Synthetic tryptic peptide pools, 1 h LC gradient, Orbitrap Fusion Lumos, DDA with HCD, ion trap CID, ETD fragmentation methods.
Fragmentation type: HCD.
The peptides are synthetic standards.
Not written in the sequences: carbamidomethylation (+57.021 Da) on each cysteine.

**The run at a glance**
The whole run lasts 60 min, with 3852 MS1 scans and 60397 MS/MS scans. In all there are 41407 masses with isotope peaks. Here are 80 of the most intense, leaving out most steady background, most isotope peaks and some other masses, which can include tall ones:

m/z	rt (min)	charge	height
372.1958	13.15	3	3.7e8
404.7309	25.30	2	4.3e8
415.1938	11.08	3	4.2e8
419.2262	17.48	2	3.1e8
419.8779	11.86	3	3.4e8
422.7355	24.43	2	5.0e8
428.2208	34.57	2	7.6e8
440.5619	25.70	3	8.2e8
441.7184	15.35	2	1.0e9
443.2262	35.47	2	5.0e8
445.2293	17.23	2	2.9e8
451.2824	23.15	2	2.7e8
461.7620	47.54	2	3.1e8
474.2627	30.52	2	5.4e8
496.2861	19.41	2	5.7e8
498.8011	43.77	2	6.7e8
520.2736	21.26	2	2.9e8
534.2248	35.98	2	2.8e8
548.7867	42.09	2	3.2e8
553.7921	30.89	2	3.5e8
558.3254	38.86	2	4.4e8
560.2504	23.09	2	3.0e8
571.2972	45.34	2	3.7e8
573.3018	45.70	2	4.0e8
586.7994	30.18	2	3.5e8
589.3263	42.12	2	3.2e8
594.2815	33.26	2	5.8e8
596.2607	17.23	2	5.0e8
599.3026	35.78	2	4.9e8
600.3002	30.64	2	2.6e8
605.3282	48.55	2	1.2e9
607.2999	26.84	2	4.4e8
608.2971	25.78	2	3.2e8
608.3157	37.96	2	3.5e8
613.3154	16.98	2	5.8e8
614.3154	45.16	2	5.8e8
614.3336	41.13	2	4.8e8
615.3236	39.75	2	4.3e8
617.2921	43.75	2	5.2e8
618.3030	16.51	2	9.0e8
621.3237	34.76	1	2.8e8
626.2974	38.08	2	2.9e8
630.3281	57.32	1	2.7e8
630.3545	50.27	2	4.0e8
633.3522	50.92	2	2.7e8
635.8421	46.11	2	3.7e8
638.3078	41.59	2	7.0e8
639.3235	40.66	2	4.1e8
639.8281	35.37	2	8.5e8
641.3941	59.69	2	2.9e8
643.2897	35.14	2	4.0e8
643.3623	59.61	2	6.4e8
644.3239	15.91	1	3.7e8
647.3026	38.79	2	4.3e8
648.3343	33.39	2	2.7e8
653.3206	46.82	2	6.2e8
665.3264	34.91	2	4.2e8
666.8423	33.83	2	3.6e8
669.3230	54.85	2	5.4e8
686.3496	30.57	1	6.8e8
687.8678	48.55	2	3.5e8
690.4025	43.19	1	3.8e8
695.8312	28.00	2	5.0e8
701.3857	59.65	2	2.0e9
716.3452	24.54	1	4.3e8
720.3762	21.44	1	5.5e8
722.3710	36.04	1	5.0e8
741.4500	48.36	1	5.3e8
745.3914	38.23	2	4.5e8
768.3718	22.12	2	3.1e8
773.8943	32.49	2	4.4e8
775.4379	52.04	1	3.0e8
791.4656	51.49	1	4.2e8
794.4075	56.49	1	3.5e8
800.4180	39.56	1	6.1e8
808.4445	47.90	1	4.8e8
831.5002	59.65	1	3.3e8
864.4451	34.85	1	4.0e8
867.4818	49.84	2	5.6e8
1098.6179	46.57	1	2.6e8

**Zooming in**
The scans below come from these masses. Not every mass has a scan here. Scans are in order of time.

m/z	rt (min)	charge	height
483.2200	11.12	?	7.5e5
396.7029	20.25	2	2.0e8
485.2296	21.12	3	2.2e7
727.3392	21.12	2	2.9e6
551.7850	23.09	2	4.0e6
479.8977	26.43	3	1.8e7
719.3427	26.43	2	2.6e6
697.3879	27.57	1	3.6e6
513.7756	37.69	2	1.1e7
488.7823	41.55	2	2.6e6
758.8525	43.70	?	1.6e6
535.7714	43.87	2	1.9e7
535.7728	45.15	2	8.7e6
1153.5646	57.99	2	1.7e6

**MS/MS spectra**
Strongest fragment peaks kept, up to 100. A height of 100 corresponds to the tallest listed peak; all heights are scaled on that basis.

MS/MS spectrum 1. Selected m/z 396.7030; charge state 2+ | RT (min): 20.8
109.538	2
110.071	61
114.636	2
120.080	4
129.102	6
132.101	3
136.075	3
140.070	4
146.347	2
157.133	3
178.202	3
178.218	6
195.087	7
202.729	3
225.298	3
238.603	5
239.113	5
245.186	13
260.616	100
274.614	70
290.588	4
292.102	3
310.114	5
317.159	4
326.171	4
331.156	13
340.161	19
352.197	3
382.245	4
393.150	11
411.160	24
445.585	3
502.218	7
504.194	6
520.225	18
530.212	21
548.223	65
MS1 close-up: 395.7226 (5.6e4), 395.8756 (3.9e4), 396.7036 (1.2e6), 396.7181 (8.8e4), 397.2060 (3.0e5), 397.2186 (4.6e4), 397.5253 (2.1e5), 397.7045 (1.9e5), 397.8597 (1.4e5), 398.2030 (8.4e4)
Putative peptide: HGDTHLL
ID confidence: 0.70
Matched peaks: 110.071 -> imm(H), 132.101 -> y1, 195.087 -> b2, 239.113 -> internal TH, 245.186 -> y2, 274.614 -> b5++, 292.102 -> b3-H2O, 310.114 -> b3, 331.156 -> b6++, 352.197 -> internal THL, 382.245 -> y3, 393.150 -> b4-H2O, 411.160 -> b4, 520.225 -> a5, 530.212 -> b5-H2O, 548.223 -> b5

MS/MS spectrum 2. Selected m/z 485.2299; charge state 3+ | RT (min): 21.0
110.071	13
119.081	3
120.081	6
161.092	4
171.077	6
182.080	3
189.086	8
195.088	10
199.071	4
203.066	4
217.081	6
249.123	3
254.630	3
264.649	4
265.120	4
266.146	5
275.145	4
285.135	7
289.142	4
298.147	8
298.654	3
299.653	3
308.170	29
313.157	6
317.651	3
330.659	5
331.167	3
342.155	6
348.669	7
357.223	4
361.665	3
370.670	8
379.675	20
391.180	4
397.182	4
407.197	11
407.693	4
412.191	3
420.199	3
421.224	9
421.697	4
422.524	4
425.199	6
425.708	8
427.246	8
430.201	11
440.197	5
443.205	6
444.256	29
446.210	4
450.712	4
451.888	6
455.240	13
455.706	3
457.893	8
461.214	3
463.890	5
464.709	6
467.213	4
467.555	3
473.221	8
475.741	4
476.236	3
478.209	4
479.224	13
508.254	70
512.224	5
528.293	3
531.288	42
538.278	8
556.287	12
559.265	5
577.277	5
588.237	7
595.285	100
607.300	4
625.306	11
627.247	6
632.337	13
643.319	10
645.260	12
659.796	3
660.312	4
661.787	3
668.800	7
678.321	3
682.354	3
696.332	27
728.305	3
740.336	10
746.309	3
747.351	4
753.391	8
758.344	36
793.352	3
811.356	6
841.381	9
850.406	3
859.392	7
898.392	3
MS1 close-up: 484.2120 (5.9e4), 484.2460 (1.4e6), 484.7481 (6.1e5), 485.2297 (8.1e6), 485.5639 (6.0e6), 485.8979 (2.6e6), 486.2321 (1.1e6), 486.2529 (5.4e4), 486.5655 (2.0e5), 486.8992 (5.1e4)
Putative peptide: LGHFTSDTSSRM(ox)V
ID confidence: 0.99
Matched peaks: 110.071 -> imm(H), 120.081 -> imm(F), 161.092 -> internal TS-CO, 171.077 -> internal TS-H2O, 189.086 -> internal TS, 195.088 -> internal GH, 199.071 -> internal DT-H2O, 203.066 -> internal SD, 217.081 -> internal DT, 249.123 -> internal FT, 254.630 -> y4++, 265.120 -> y2, 266.146 -> y5-CH4SO++, 285.135 -> internal HF, 289.142 -> y5-H2O++, 298.147 -> y5++, 308.170 -> b3, 313.157 -> b6-H2O++, 342.155 -> internal GHF, 348.669 -> y6++, 357.223 -> y3-CH4SO, 370.670 -> b7-H2O++, 379.675 -> b7++, 397.182 -> y7-H2O++, 421.224 -> y3, 427.246 -> a4, 430.201 -> b8++, 443.205 -> internal GHFT, 444.256 -> y4-CH4SO, 455.240 -> b4, 464.709 -> b9-H2O++, 478.209 -> internal SSRM(ox), 479.224 -> p-H2O+++, 508.254 -> y4, 528.293 -> a5, 531.288 -> y5-CH4SO, 538.278 -> b5-H2O, 556.287 -> b5, 577.277 -> y5-H2O, 595.285 -> y5, 625.306 -> b6-H2O, 632.337 -> y6-CH4SO, 643.319 -> b6, 659.796 -> b12-H2O++, 661.787 -> y12-H2O++, 668.800 -> b12++, 678.321 -> y6-H2O, 696.332 -> y6, 740.336 -> b7-H2O, 758.344 -> b7, 793.352 -> y7-H2O, 811.356 -> y7, 841.381 -> b8-H2O, 859.392 -> b8, 898.392 -> y8

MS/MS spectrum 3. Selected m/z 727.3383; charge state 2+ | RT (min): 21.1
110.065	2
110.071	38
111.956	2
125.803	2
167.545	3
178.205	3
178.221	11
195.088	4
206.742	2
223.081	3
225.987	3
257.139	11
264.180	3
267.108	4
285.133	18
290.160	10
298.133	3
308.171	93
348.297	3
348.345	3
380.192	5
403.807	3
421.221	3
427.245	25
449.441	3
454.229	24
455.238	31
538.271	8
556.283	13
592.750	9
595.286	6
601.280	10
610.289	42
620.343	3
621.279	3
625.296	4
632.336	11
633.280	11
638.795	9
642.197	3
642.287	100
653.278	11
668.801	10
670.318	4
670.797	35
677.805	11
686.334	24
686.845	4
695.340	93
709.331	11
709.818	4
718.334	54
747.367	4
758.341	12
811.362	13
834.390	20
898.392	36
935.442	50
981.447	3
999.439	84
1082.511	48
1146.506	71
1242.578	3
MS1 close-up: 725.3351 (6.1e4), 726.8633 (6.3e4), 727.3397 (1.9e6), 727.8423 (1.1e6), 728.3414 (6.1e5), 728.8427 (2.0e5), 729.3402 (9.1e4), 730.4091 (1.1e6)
Same neutral mass as scan 2, in a different charge state and at about the same time. Shared peaks include that scan's b4, b5, b7, b12++, y3, y5, y7 and y8.
Putative peptide: LGHFTSDTSSRM(ox)V
ID confidence: 0.99
Matched peaks: 110.071 -> imm(H), 195.088 -> internal GH, 257.139 -> internal HF-CO, 285.133 -> internal HF, 290.160 -> b3-H2O, 308.171 -> b3, 421.221 -> y3, 427.245 -> a4, 455.238 -> b4, 538.271 -> b5-H2O, 556.283 -> b5, 595.286 -> y5, 610.289 -> y11-CH4SO++, 632.336 -> y6-CH4SO, 633.280 -> y11-H2O++, 638.795 -> y12-CH4SO++, 642.287 -> y11++, 668.801 -> b12++, 670.797 -> y12++, 695.340 -> p-CH4SO++, 718.334 -> p-H2O++, 747.367 -> y7-CH4SO, 758.341 -> b7, 811.362 -> y7, 834.390 -> y8-CH4SO, 898.392 -> y8, 935.442 -> y9-CH4SO, 999.439 -> y9, 1082.511 -> y10-CH4SO, 1146.506 -> y10

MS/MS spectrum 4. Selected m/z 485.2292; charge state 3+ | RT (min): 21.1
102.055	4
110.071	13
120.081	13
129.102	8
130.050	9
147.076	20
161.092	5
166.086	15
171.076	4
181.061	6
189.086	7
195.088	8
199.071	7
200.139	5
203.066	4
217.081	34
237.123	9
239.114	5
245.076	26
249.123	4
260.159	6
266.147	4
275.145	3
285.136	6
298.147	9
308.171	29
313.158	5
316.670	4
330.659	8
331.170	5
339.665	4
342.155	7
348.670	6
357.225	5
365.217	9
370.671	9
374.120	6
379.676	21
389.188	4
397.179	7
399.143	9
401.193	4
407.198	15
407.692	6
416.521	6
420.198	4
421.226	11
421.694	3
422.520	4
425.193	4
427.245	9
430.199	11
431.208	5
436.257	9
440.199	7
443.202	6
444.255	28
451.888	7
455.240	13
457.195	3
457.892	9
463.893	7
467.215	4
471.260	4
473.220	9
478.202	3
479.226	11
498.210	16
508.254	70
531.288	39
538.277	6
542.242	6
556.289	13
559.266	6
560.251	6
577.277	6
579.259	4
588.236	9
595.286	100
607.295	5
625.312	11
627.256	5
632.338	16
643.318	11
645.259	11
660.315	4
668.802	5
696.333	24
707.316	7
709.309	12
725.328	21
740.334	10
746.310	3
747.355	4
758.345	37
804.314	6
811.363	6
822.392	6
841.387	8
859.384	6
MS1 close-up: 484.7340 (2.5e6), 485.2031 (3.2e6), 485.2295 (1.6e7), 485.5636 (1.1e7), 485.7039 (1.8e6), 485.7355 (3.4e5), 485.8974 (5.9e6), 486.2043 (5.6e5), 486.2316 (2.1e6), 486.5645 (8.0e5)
Same precursor as scan 2 and at about the same time. Recurring here: that scan's b12++, y3, y4, y5, y5++, y6, y6++ and y7.
Putative peptide: LGHFTSDTSSRM(ox)V
ID confidence: 0.99
Matched peaks: 110.071 -> imm(H), 120.081 -> imm(F), 161.092 -> internal TS-CO, 171.076 -> internal TS-H2O, 189.086 -> internal TS, 195.088 -> internal GH, 199.071 -> internal DT-H2O, 203.066 -> internal SD, 217.081 -> internal DT, 249.123 -> internal FT, 266.147 -> y5-CH4SO++, 285.136 -> internal HF, 298.147 -> y5++, 308.171 -> b3, 313.158 -> b6-H2O++, 316.670 -> y6-CH4SO++, 331.170 -> internal SSR, 339.665 -> y6-H2O++, 342.155 -> internal GHF, 348.670 -> y6++, 357.225 -> y3-CH4SO, 370.671 -> b7-H2O++, 379.676 -> b7++, 397.179 -> y7-H2O++, 421.226 -> y3, 427.245 -> a4, 430.199 -> b8++, 443.202 -> internal GHFT, 444.255 -> y4-CH4SO, 455.240 -> b4, 463.893 -> p-CH4SO+++, 479.226 -> p-H2O+++, 508.254 -> y4, 531.288 -> y5-CH4SO, 538.277 -> b5-H2O, 556.289 -> b5, 577.277 -> y5-H2O, 595.286 -> y5, 625.312 -> b6-H2O, 632.338 -> y6-CH4SO, 643.318 -> b6, 668.802 -> b12++, 696.333 -> y6, 740.334 -> b7-H2O, 758.345 -> b7, 811.363 -> y7, 841.387 -> b8-H2O, 859.384 -> b8

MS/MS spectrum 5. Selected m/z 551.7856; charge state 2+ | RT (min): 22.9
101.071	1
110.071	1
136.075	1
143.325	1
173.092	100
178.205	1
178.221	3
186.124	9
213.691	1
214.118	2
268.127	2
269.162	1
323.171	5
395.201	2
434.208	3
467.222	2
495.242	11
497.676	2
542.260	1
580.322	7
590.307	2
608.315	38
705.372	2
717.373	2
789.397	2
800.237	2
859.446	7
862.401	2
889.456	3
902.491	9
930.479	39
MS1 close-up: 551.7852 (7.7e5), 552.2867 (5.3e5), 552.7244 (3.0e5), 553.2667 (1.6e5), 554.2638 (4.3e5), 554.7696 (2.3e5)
Putative peptide: NVSGHLPPGAPG
ID confidence: 0.90
Matched peaks: 110.071 -> imm(H), 173.092 -> y2, 186.124 -> a2, 214.118 -> b2, 323.171 -> internal PPGA, 395.201 -> internal SGHL, 580.322 -> a6, 590.307 -> b6-H2O, 608.315 -> b6, 705.372 -> b7, 859.446 -> b9, 889.456 -> y10, 930.479 -> b10

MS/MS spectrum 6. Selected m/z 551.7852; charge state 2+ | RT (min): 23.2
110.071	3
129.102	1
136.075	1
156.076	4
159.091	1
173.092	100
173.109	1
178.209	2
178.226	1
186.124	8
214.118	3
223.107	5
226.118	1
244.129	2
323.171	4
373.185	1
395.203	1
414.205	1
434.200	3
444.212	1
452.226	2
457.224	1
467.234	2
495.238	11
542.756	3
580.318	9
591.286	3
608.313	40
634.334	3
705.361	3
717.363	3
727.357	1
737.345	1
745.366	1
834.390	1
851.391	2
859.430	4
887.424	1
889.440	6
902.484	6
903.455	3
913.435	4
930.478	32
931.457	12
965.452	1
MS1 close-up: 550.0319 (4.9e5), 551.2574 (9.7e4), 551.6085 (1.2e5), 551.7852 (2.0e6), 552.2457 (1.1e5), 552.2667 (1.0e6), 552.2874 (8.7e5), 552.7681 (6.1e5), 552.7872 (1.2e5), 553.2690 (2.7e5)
The same precursor as scan 5 and at about the same time. The peaks in common include scan 5's b2, b6, b7, b9, b10, y2 and y10.
Putative peptide: NVSGHLPPGAPG
ID confidence: 0.99
Matched peaks: 110.071 -> imm(H), 173.092 -> y2, 186.124 -> a2, 214.118 -> b2, 226.118 -> y3-H2O, 244.129 -> y3, 323.171 -> internal PPGA, 395.203 -> internal SGHL, 457.224 -> b10-NH3++, 580.318 -> a6, 591.286 -> b6-NH3, 608.313 -> b6, 705.361 -> b7, 859.430 -> b9, 889.440 -> y10, 902.484 -> a10, 930.478 -> b10

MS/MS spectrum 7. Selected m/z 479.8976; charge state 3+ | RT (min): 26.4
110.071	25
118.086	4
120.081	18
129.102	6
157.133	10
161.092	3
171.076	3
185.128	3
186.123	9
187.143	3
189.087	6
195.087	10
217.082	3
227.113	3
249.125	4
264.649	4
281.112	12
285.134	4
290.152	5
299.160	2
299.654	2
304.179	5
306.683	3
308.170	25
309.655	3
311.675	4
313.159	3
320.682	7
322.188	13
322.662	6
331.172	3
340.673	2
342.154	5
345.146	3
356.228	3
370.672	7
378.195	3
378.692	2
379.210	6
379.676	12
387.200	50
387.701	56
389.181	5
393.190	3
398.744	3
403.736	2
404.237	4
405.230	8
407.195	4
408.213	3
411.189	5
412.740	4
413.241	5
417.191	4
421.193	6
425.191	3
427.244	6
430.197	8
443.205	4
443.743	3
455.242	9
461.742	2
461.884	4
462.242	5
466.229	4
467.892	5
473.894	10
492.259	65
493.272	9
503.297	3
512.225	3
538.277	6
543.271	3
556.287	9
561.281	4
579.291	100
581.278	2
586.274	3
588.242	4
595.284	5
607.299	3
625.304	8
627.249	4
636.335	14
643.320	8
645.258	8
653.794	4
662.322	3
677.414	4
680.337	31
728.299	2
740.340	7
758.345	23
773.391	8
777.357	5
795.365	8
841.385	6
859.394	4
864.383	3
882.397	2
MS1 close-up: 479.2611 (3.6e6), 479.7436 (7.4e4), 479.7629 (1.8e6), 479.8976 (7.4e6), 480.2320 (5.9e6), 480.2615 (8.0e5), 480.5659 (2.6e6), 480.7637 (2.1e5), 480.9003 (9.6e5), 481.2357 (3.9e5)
Against scan 3, this peptide measures about 15.99 Da lighter. Shared peaks include scan 3's b3, b4, b5 and b7. Moved by the same mass: that scan's y3 to 405.230, y5 to 579.291, y7 to 795.365, y8 to 882.397.
Putative peptide: LGHFTSDTSSRMV
ID confidence: 0.99
Matched peaks: 110.071 -> imm(H), 118.086 -> y1, 120.081 -> imm(F), 161.092 -> internal TS-CO, 171.076 -> internal TS-H2O, 189.087 -> internal TS, 195.087 -> internal GH, 217.082 -> internal DT, 249.125 -> y2, 285.134 -> internal HF, 290.152 -> y5++, 308.170 -> b3, 313.159 -> b6-H2O++, 331.172 -> internal SSR, 340.673 -> y6++, 342.154 -> internal GHF, 370.672 -> b7-H2O++, 379.676 -> b7++, 389.181 -> y7-H2O++, 405.230 -> y3, 421.193 -> b8-H2O++, 427.244 -> a4, 430.197 -> b8++, 443.205 -> internal GHFT, 455.242 -> b4, 473.894 -> p-H2O+++, 492.259 -> y4, 538.277 -> b5-H2O, 556.287 -> b5, 561.281 -> y5-H2O, 579.291 -> y5, 586.274 -> b11-H2O++, 595.284 -> b11++, 625.304 -> b6-H2O, 643.320 -> b6, 653.794 -> y12-H2O++, 662.322 -> y6-H2O, 680.337 -> y6, 740.340 -> b7-H2O, 758.345 -> b7, 777.357 -> y7-H2O, 795.365 -> y7, 841.385 -> b8-H2O, 859.394 -> b8, 864.383 -> y8-H2O, 882.397 -> y8

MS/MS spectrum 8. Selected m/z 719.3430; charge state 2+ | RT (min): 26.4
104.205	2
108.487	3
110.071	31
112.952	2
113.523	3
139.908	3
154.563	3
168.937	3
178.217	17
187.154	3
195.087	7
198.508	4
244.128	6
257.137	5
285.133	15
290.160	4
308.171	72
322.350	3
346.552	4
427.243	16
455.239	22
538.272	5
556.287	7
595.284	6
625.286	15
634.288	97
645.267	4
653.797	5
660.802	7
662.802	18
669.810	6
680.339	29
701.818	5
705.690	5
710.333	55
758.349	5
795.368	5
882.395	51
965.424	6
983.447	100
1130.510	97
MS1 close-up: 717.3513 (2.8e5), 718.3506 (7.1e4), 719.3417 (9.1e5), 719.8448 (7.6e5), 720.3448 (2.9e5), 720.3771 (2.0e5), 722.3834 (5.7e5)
The same neutral mass as scan 7, in a different charge state and at about the same time. The peaks in common include scan 7's b3, b4, b5, b7, b11++, y6, y7 and y8.
Putative peptide: LGHFTSDTSSRMV
ID confidence: 0.99
Matched peaks: 110.071 -> imm(H), 195.087 -> internal GH, 257.137 -> internal HF-CO, 285.133 -> internal HF, 290.160 -> b3-H2O, 308.171 -> b3, 427.243 -> a4, 455.239 -> b4, 538.272 -> b5-H2O, 556.287 -> b5, 595.284 -> b11++, 625.286 -> y11-H2O++, 634.288 -> y11++, 653.797 -> y12-H2O++, 660.802 -> b12++, 662.802 -> y12++, 680.339 -> y6, 710.333 -> p-H2O++, 758.349 -> b7, 795.368 -> y7, 882.395 -> y8, 965.424 -> y9-H2O, 983.447 -> y9, 1130.510 -> y10

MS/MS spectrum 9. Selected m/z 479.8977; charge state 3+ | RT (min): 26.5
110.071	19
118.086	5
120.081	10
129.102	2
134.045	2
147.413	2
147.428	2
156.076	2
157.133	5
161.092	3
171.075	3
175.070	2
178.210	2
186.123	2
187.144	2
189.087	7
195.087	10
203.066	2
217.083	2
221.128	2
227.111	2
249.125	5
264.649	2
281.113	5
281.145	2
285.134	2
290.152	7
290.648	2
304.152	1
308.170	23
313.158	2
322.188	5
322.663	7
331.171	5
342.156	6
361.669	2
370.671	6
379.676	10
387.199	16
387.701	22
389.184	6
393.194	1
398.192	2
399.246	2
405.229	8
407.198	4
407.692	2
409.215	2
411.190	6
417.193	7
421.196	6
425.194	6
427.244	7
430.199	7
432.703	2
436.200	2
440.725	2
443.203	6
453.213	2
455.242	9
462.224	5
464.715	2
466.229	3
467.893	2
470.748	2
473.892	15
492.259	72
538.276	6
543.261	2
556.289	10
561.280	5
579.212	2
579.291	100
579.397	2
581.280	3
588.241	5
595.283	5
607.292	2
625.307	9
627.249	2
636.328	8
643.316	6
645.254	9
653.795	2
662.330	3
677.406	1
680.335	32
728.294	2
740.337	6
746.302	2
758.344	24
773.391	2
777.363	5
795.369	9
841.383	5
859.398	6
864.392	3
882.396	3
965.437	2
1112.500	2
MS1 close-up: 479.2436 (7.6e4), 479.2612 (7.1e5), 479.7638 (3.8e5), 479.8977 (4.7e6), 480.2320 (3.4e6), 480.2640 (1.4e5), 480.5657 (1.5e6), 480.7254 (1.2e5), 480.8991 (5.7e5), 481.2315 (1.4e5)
The same neutral mass as scan 8, at another charge and at about the same time. Shared peaks include scan 8's b3, b4, b5, b7, b11++, y6, y7 and y8.
Putative peptide: LGHFTSDTSSRMV
ID confidence: 0.99
Matched peaks: 110.071 -> imm(H), 118.086 -> y1, 120.081 -> imm(F), 161.092 -> internal TS-CO, 171.075 -> internal TS-H2O, 175.070 -> internal SS, 189.087 -> internal TS, 195.087 -> internal GH, 203.066 -> internal SD, 217.083 -> internal DT, 249.125 -> y2, 281.145 -> y5-H2O++, 285.134 -> internal HF, 290.152 -> y5++, 308.170 -> b3, 313.158 -> b6-H2O++, 331.171 -> internal SSR, 342.156 -> internal GHF, 370.671 -> b7-H2O++, 379.676 -> b7++, 389.184 -> y7-H2O++, 398.192 -> y7++, 405.229 -> y3, 421.196 -> b8-H2O++, 427.244 -> a4, 430.199 -> b8++, 432.703 -> y8-H2O++, 443.203 -> internal GHFT, 455.242 -> b4, 464.715 -> b9-H2O++, 473.892 -> p-H2O+++, 492.259 -> y4, 538.276 -> b5-H2O, 556.289 -> b5, 561.280 -> y5-H2O, 579.291 -> y5, 595.283 -> b11++, 625.307 -> b6-H2O, 643.316 -> b6, 653.795 -> y12-H2O++, 662.330 -> y6-H2O, 680.335 -> y6, 740.337 -> b7-H2O, 758.344 -> b7, 777.363 -> y7-H2O, 795.369 -> y7, 841.383 -> b8-H2O, 859.398 -> b8, 864.392 -> y8-H2O, 882.396 -> y8, 965.437 -> y9-H2O, 1112.500 -> y10-H2O

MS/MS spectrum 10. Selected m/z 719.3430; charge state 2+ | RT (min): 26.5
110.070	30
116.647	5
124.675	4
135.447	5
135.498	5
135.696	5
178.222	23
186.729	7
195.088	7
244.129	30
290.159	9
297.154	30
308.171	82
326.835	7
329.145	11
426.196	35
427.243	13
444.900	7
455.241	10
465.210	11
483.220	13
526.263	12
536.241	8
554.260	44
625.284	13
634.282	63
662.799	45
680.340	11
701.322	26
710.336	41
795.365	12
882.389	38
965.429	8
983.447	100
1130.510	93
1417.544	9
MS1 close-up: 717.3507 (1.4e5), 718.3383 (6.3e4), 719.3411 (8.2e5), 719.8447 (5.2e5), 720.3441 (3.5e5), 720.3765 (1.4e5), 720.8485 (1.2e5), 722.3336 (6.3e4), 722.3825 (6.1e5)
The same precursor as scan 8 and at about the same time. Recurring here: scan 8's b4, y6, y7, y8, y9, y10, y11++ and y12++.
Putative peptide: LGHFTSDTSSRMV
ID confidence: 0.99
Matched peaks: 110.070 -> imm(H), 195.088 -> internal GH, 290.159 -> b3-H2O, 308.171 -> b3, 427.243 -> a4, 455.241 -> b4, 483.220 -> y9-H2O++, 625.284 -> y11-H2O++, 634.282 -> y11++, 662.799 -> y12++, 680.340 -> y6, 710.336 -> p-H2O++, 795.365 -> y7, 882.389 -> y8, 965.429 -> y9-H2O, 983.447 -> y9, 1130.510 -> y10

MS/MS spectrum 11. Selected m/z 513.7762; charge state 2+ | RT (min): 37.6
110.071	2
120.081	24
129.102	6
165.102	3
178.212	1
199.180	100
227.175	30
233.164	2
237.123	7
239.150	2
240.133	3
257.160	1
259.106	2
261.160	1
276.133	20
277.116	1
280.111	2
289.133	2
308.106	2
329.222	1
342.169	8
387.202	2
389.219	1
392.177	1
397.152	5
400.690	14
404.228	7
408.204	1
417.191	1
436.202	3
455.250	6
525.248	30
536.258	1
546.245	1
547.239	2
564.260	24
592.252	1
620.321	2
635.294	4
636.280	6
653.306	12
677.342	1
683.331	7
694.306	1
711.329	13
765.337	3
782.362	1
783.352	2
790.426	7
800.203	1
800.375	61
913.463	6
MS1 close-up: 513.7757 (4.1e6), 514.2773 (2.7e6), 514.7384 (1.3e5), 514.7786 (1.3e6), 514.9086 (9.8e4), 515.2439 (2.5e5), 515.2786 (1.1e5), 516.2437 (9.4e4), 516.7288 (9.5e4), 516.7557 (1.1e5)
Putative peptide: LIFQKCFA
ID confidence: 0.99
Matched peaks: 120.081 -> imm(F), 199.180 -> a2, 227.175 -> b2, 233.164 -> internal IF-CO, 237.123 -> y2, 257.160 -> internal QK, 261.160 -> internal IF, 276.133 -> internal FQ, 280.111 -> internal CF-CO, 289.133 -> internal KC, 308.106 -> internal CF, 387.202 -> b6-NH3++, 389.219 -> internal IFQ, 392.177 -> y6-NH3++, 397.152 -> y3, 400.690 -> y6++, 404.228 -> internal FQK, 417.191 -> internal QKC, 436.202 -> internal KCF, 525.248 -> y4, 564.260 -> internal FQKC, 636.280 -> y5-NH3, 653.306 -> y5, 783.352 -> y6-NH3, 790.426 -> b6, 800.375 -> y6, 913.463 -> y7

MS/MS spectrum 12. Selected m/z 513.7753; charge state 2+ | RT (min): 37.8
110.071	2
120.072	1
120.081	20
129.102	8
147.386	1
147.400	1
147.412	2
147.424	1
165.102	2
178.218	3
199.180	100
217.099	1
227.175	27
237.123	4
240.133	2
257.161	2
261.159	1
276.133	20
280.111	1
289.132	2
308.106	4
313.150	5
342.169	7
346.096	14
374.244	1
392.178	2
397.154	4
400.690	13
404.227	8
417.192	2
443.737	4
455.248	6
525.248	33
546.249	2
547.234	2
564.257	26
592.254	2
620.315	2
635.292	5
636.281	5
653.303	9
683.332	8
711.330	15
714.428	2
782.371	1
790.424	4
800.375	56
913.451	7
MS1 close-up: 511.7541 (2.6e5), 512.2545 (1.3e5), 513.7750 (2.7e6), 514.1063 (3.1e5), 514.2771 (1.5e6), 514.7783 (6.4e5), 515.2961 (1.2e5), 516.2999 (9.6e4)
Same precursor as scan 11 and at about the same time. The peaks in common include scan 11's b6, y2, y3, y4, y5, y6, y6++ and y7.
Putative peptide: LIFQKCFA
ID confidence: 0.99
Matched peaks: 120.081 -> imm(F), 199.180 -> a2, 227.175 -> b2, 237.123 -> y2, 257.161 -> internal QK, 261.159 -> internal IF, 276.133 -> internal FQ, 280.111 -> internal CF-CO, 289.132 -> internal KC, 308.106 -> internal CF, 374.244 -> b3, 392.178 -> y6-NH3++, 397.154 -> y3, 400.690 -> y6++, 404.227 -> internal FQK, 417.192 -> internal QKC, 525.248 -> y4, 564.257 -> internal FQKC, 636.281 -> y5-NH3, 653.303 -> y5, 790.424 -> b6, 800.375 -> y6, 913.451 -> y7

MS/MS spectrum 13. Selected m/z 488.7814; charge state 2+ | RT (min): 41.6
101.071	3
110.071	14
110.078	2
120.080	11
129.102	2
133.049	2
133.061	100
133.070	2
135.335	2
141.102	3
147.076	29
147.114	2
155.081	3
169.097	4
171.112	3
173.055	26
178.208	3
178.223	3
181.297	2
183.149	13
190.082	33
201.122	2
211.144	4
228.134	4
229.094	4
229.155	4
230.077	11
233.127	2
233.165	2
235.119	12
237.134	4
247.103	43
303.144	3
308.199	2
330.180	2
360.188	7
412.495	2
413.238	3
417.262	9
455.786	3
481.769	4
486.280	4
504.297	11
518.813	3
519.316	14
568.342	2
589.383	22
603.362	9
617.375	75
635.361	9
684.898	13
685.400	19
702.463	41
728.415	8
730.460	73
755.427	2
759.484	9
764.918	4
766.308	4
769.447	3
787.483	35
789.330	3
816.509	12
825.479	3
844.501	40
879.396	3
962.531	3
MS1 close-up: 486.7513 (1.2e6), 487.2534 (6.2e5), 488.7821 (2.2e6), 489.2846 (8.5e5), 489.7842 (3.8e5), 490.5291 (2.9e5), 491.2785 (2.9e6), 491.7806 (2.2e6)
Putative peptide: RIFSLIGGN
ID confidence: 0.99
Matched peaks: 120.080 -> imm(F), 133.061 -> y1, 171.112 -> internal IG, 173.055 -> y2-NH3, 190.082 -> y2, 201.122 -> internal SL, 228.134 -> internal IGG, 229.094 -> y3-H2O, 230.077 -> y3-NH3, 247.103 -> y3, 360.188 -> y4, 417.262 -> b3, 486.280 -> b4-H2O, 504.297 -> b4, 589.383 -> a5, 617.375 -> b5, 702.463 -> a6, 730.460 -> b6, 759.484 -> a7, 787.483 -> b7, 816.509 -> a8, 844.501 -> b8

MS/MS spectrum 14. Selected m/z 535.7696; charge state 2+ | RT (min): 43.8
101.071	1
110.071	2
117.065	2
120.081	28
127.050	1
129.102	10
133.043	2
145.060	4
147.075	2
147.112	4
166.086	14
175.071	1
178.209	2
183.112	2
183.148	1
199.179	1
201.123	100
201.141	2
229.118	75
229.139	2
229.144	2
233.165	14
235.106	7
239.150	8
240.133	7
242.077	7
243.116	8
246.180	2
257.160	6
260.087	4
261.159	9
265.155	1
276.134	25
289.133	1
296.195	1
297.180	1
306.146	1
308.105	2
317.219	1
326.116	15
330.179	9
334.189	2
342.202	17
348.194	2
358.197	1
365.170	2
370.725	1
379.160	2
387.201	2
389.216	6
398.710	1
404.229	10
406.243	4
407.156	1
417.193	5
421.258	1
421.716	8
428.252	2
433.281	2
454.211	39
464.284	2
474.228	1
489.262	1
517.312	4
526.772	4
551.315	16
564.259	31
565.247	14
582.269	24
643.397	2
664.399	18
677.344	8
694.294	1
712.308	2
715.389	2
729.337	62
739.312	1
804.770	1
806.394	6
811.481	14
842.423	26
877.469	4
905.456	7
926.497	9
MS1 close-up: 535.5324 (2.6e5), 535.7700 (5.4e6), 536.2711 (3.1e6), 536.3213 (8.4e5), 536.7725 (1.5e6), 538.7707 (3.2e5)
Putative peptide: DLIFQKCF
ID confidence: 0.99
Matched peaks: 101.071 -> imm(Q), 120.081 -> imm(F), 133.043 -> imm(C(cam)), 166.086 -> y1, 201.123 -> a2, 229.118 -> b2, 233.165 -> internal IF-CO, 257.160 -> internal QK, 261.159 -> internal IF, 276.134 -> internal FQ, 289.133 -> internal KC, 308.105 -> y2-H2O, 326.116 -> y2, 342.202 -> b3, 365.170 -> y5++, 389.216 -> internal IFQ, 404.229 -> internal FQK, 417.193 -> internal QKC, 421.716 -> y6++, 454.211 -> y3, 517.312 -> internal IFQK, 564.259 -> y4-H2O, 565.247 -> y4-NH3, 582.269 -> y4, 712.308 -> y5-NH3, 729.337 -> y5, 842.423 -> y6, 905.456 -> b7

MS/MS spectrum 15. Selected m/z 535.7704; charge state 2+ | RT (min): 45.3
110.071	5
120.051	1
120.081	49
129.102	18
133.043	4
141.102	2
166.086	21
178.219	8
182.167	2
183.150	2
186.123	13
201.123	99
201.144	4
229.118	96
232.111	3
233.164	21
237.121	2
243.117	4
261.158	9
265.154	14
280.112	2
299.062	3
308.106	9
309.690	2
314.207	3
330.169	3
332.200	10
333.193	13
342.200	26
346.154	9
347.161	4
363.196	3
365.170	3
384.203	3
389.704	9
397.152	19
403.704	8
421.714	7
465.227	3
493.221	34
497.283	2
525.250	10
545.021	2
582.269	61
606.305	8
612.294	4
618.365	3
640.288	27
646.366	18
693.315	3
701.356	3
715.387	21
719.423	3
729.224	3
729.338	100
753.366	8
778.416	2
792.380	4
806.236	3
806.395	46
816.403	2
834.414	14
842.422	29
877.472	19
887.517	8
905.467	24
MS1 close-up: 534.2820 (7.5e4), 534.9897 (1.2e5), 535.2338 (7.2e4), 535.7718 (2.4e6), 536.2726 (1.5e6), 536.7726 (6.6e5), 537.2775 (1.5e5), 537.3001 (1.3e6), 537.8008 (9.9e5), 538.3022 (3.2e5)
The same precursor as scan 14, but 2 min later. Shared peaks include scan 14's b2, b3, y1, y4, y5, y5++, y6 and y6++.
Putative peptide: DLIFQKCF
ID confidence: 0.95
Matched peaks: 120.081 -> imm(F), 133.043 -> imm(C(cam)), 166.086 -> y1, 201.123 -> a2, 229.118 -> b2, 233.164 -> internal IF-CO, 261.158 -> internal IF, 308.106 -> y2-H2O, 314.207 -> a3, 342.200 -> b3, 365.170 -> y5++, 421.714 -> y6++, 582.269 -> y4, 729.338 -> y5, 842.422 -> y6

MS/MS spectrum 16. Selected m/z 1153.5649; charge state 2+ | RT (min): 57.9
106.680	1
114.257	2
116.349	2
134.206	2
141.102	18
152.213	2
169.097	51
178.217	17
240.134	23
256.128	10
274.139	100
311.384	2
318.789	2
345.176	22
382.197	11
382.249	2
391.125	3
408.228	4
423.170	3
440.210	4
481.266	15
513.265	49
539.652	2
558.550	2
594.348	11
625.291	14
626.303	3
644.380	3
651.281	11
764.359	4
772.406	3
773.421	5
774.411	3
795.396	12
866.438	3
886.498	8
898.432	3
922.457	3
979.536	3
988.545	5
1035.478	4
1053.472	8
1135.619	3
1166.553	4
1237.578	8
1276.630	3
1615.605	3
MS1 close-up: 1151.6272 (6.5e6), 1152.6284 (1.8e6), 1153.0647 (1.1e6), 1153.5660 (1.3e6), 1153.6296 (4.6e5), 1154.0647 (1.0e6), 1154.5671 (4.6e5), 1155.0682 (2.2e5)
Putative peptide: LFM(ox)QDLSAMLAGLGQAEPAAPAS at M+1
ID confidence: 0.90
Matched peaks: 141.102 -> internal PA-CO, 169.097 -> internal PA, 240.134 -> internal PAA, 256.128 -> y3-H2O, 274.139 -> y3, 345.176 -> y4, 391.125 -> internal M(ox)QD, 423.170 -> internal FM(ox)Q, 513.265 -> y6, 651.281 -> b5, 764.359 -> b6, 898.432 -> y10, 1053.472 -> b9, 1166.553 -> b10, 1237.578 -> b11

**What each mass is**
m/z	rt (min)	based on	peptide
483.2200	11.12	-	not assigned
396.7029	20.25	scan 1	HGDTHLL (uncertain)
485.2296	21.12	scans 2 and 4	LGHFTSDTSSRM(ox)V
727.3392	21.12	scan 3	LGHFTSDTSSRM(ox)V
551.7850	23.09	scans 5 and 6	NVSGHLPPGAPG
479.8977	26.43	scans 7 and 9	LGHFTSDTSSRMV
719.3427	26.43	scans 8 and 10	LGHFTSDTSSRMV
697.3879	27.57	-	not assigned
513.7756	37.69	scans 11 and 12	LIFQKCFA
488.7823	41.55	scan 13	RIFSLIGGN
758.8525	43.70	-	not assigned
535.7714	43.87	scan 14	DLIFQKCF
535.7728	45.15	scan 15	DLIFQKCF
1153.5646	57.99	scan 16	LFM(ox)QDLSAMLAGLGQAEPAAPAS at M+1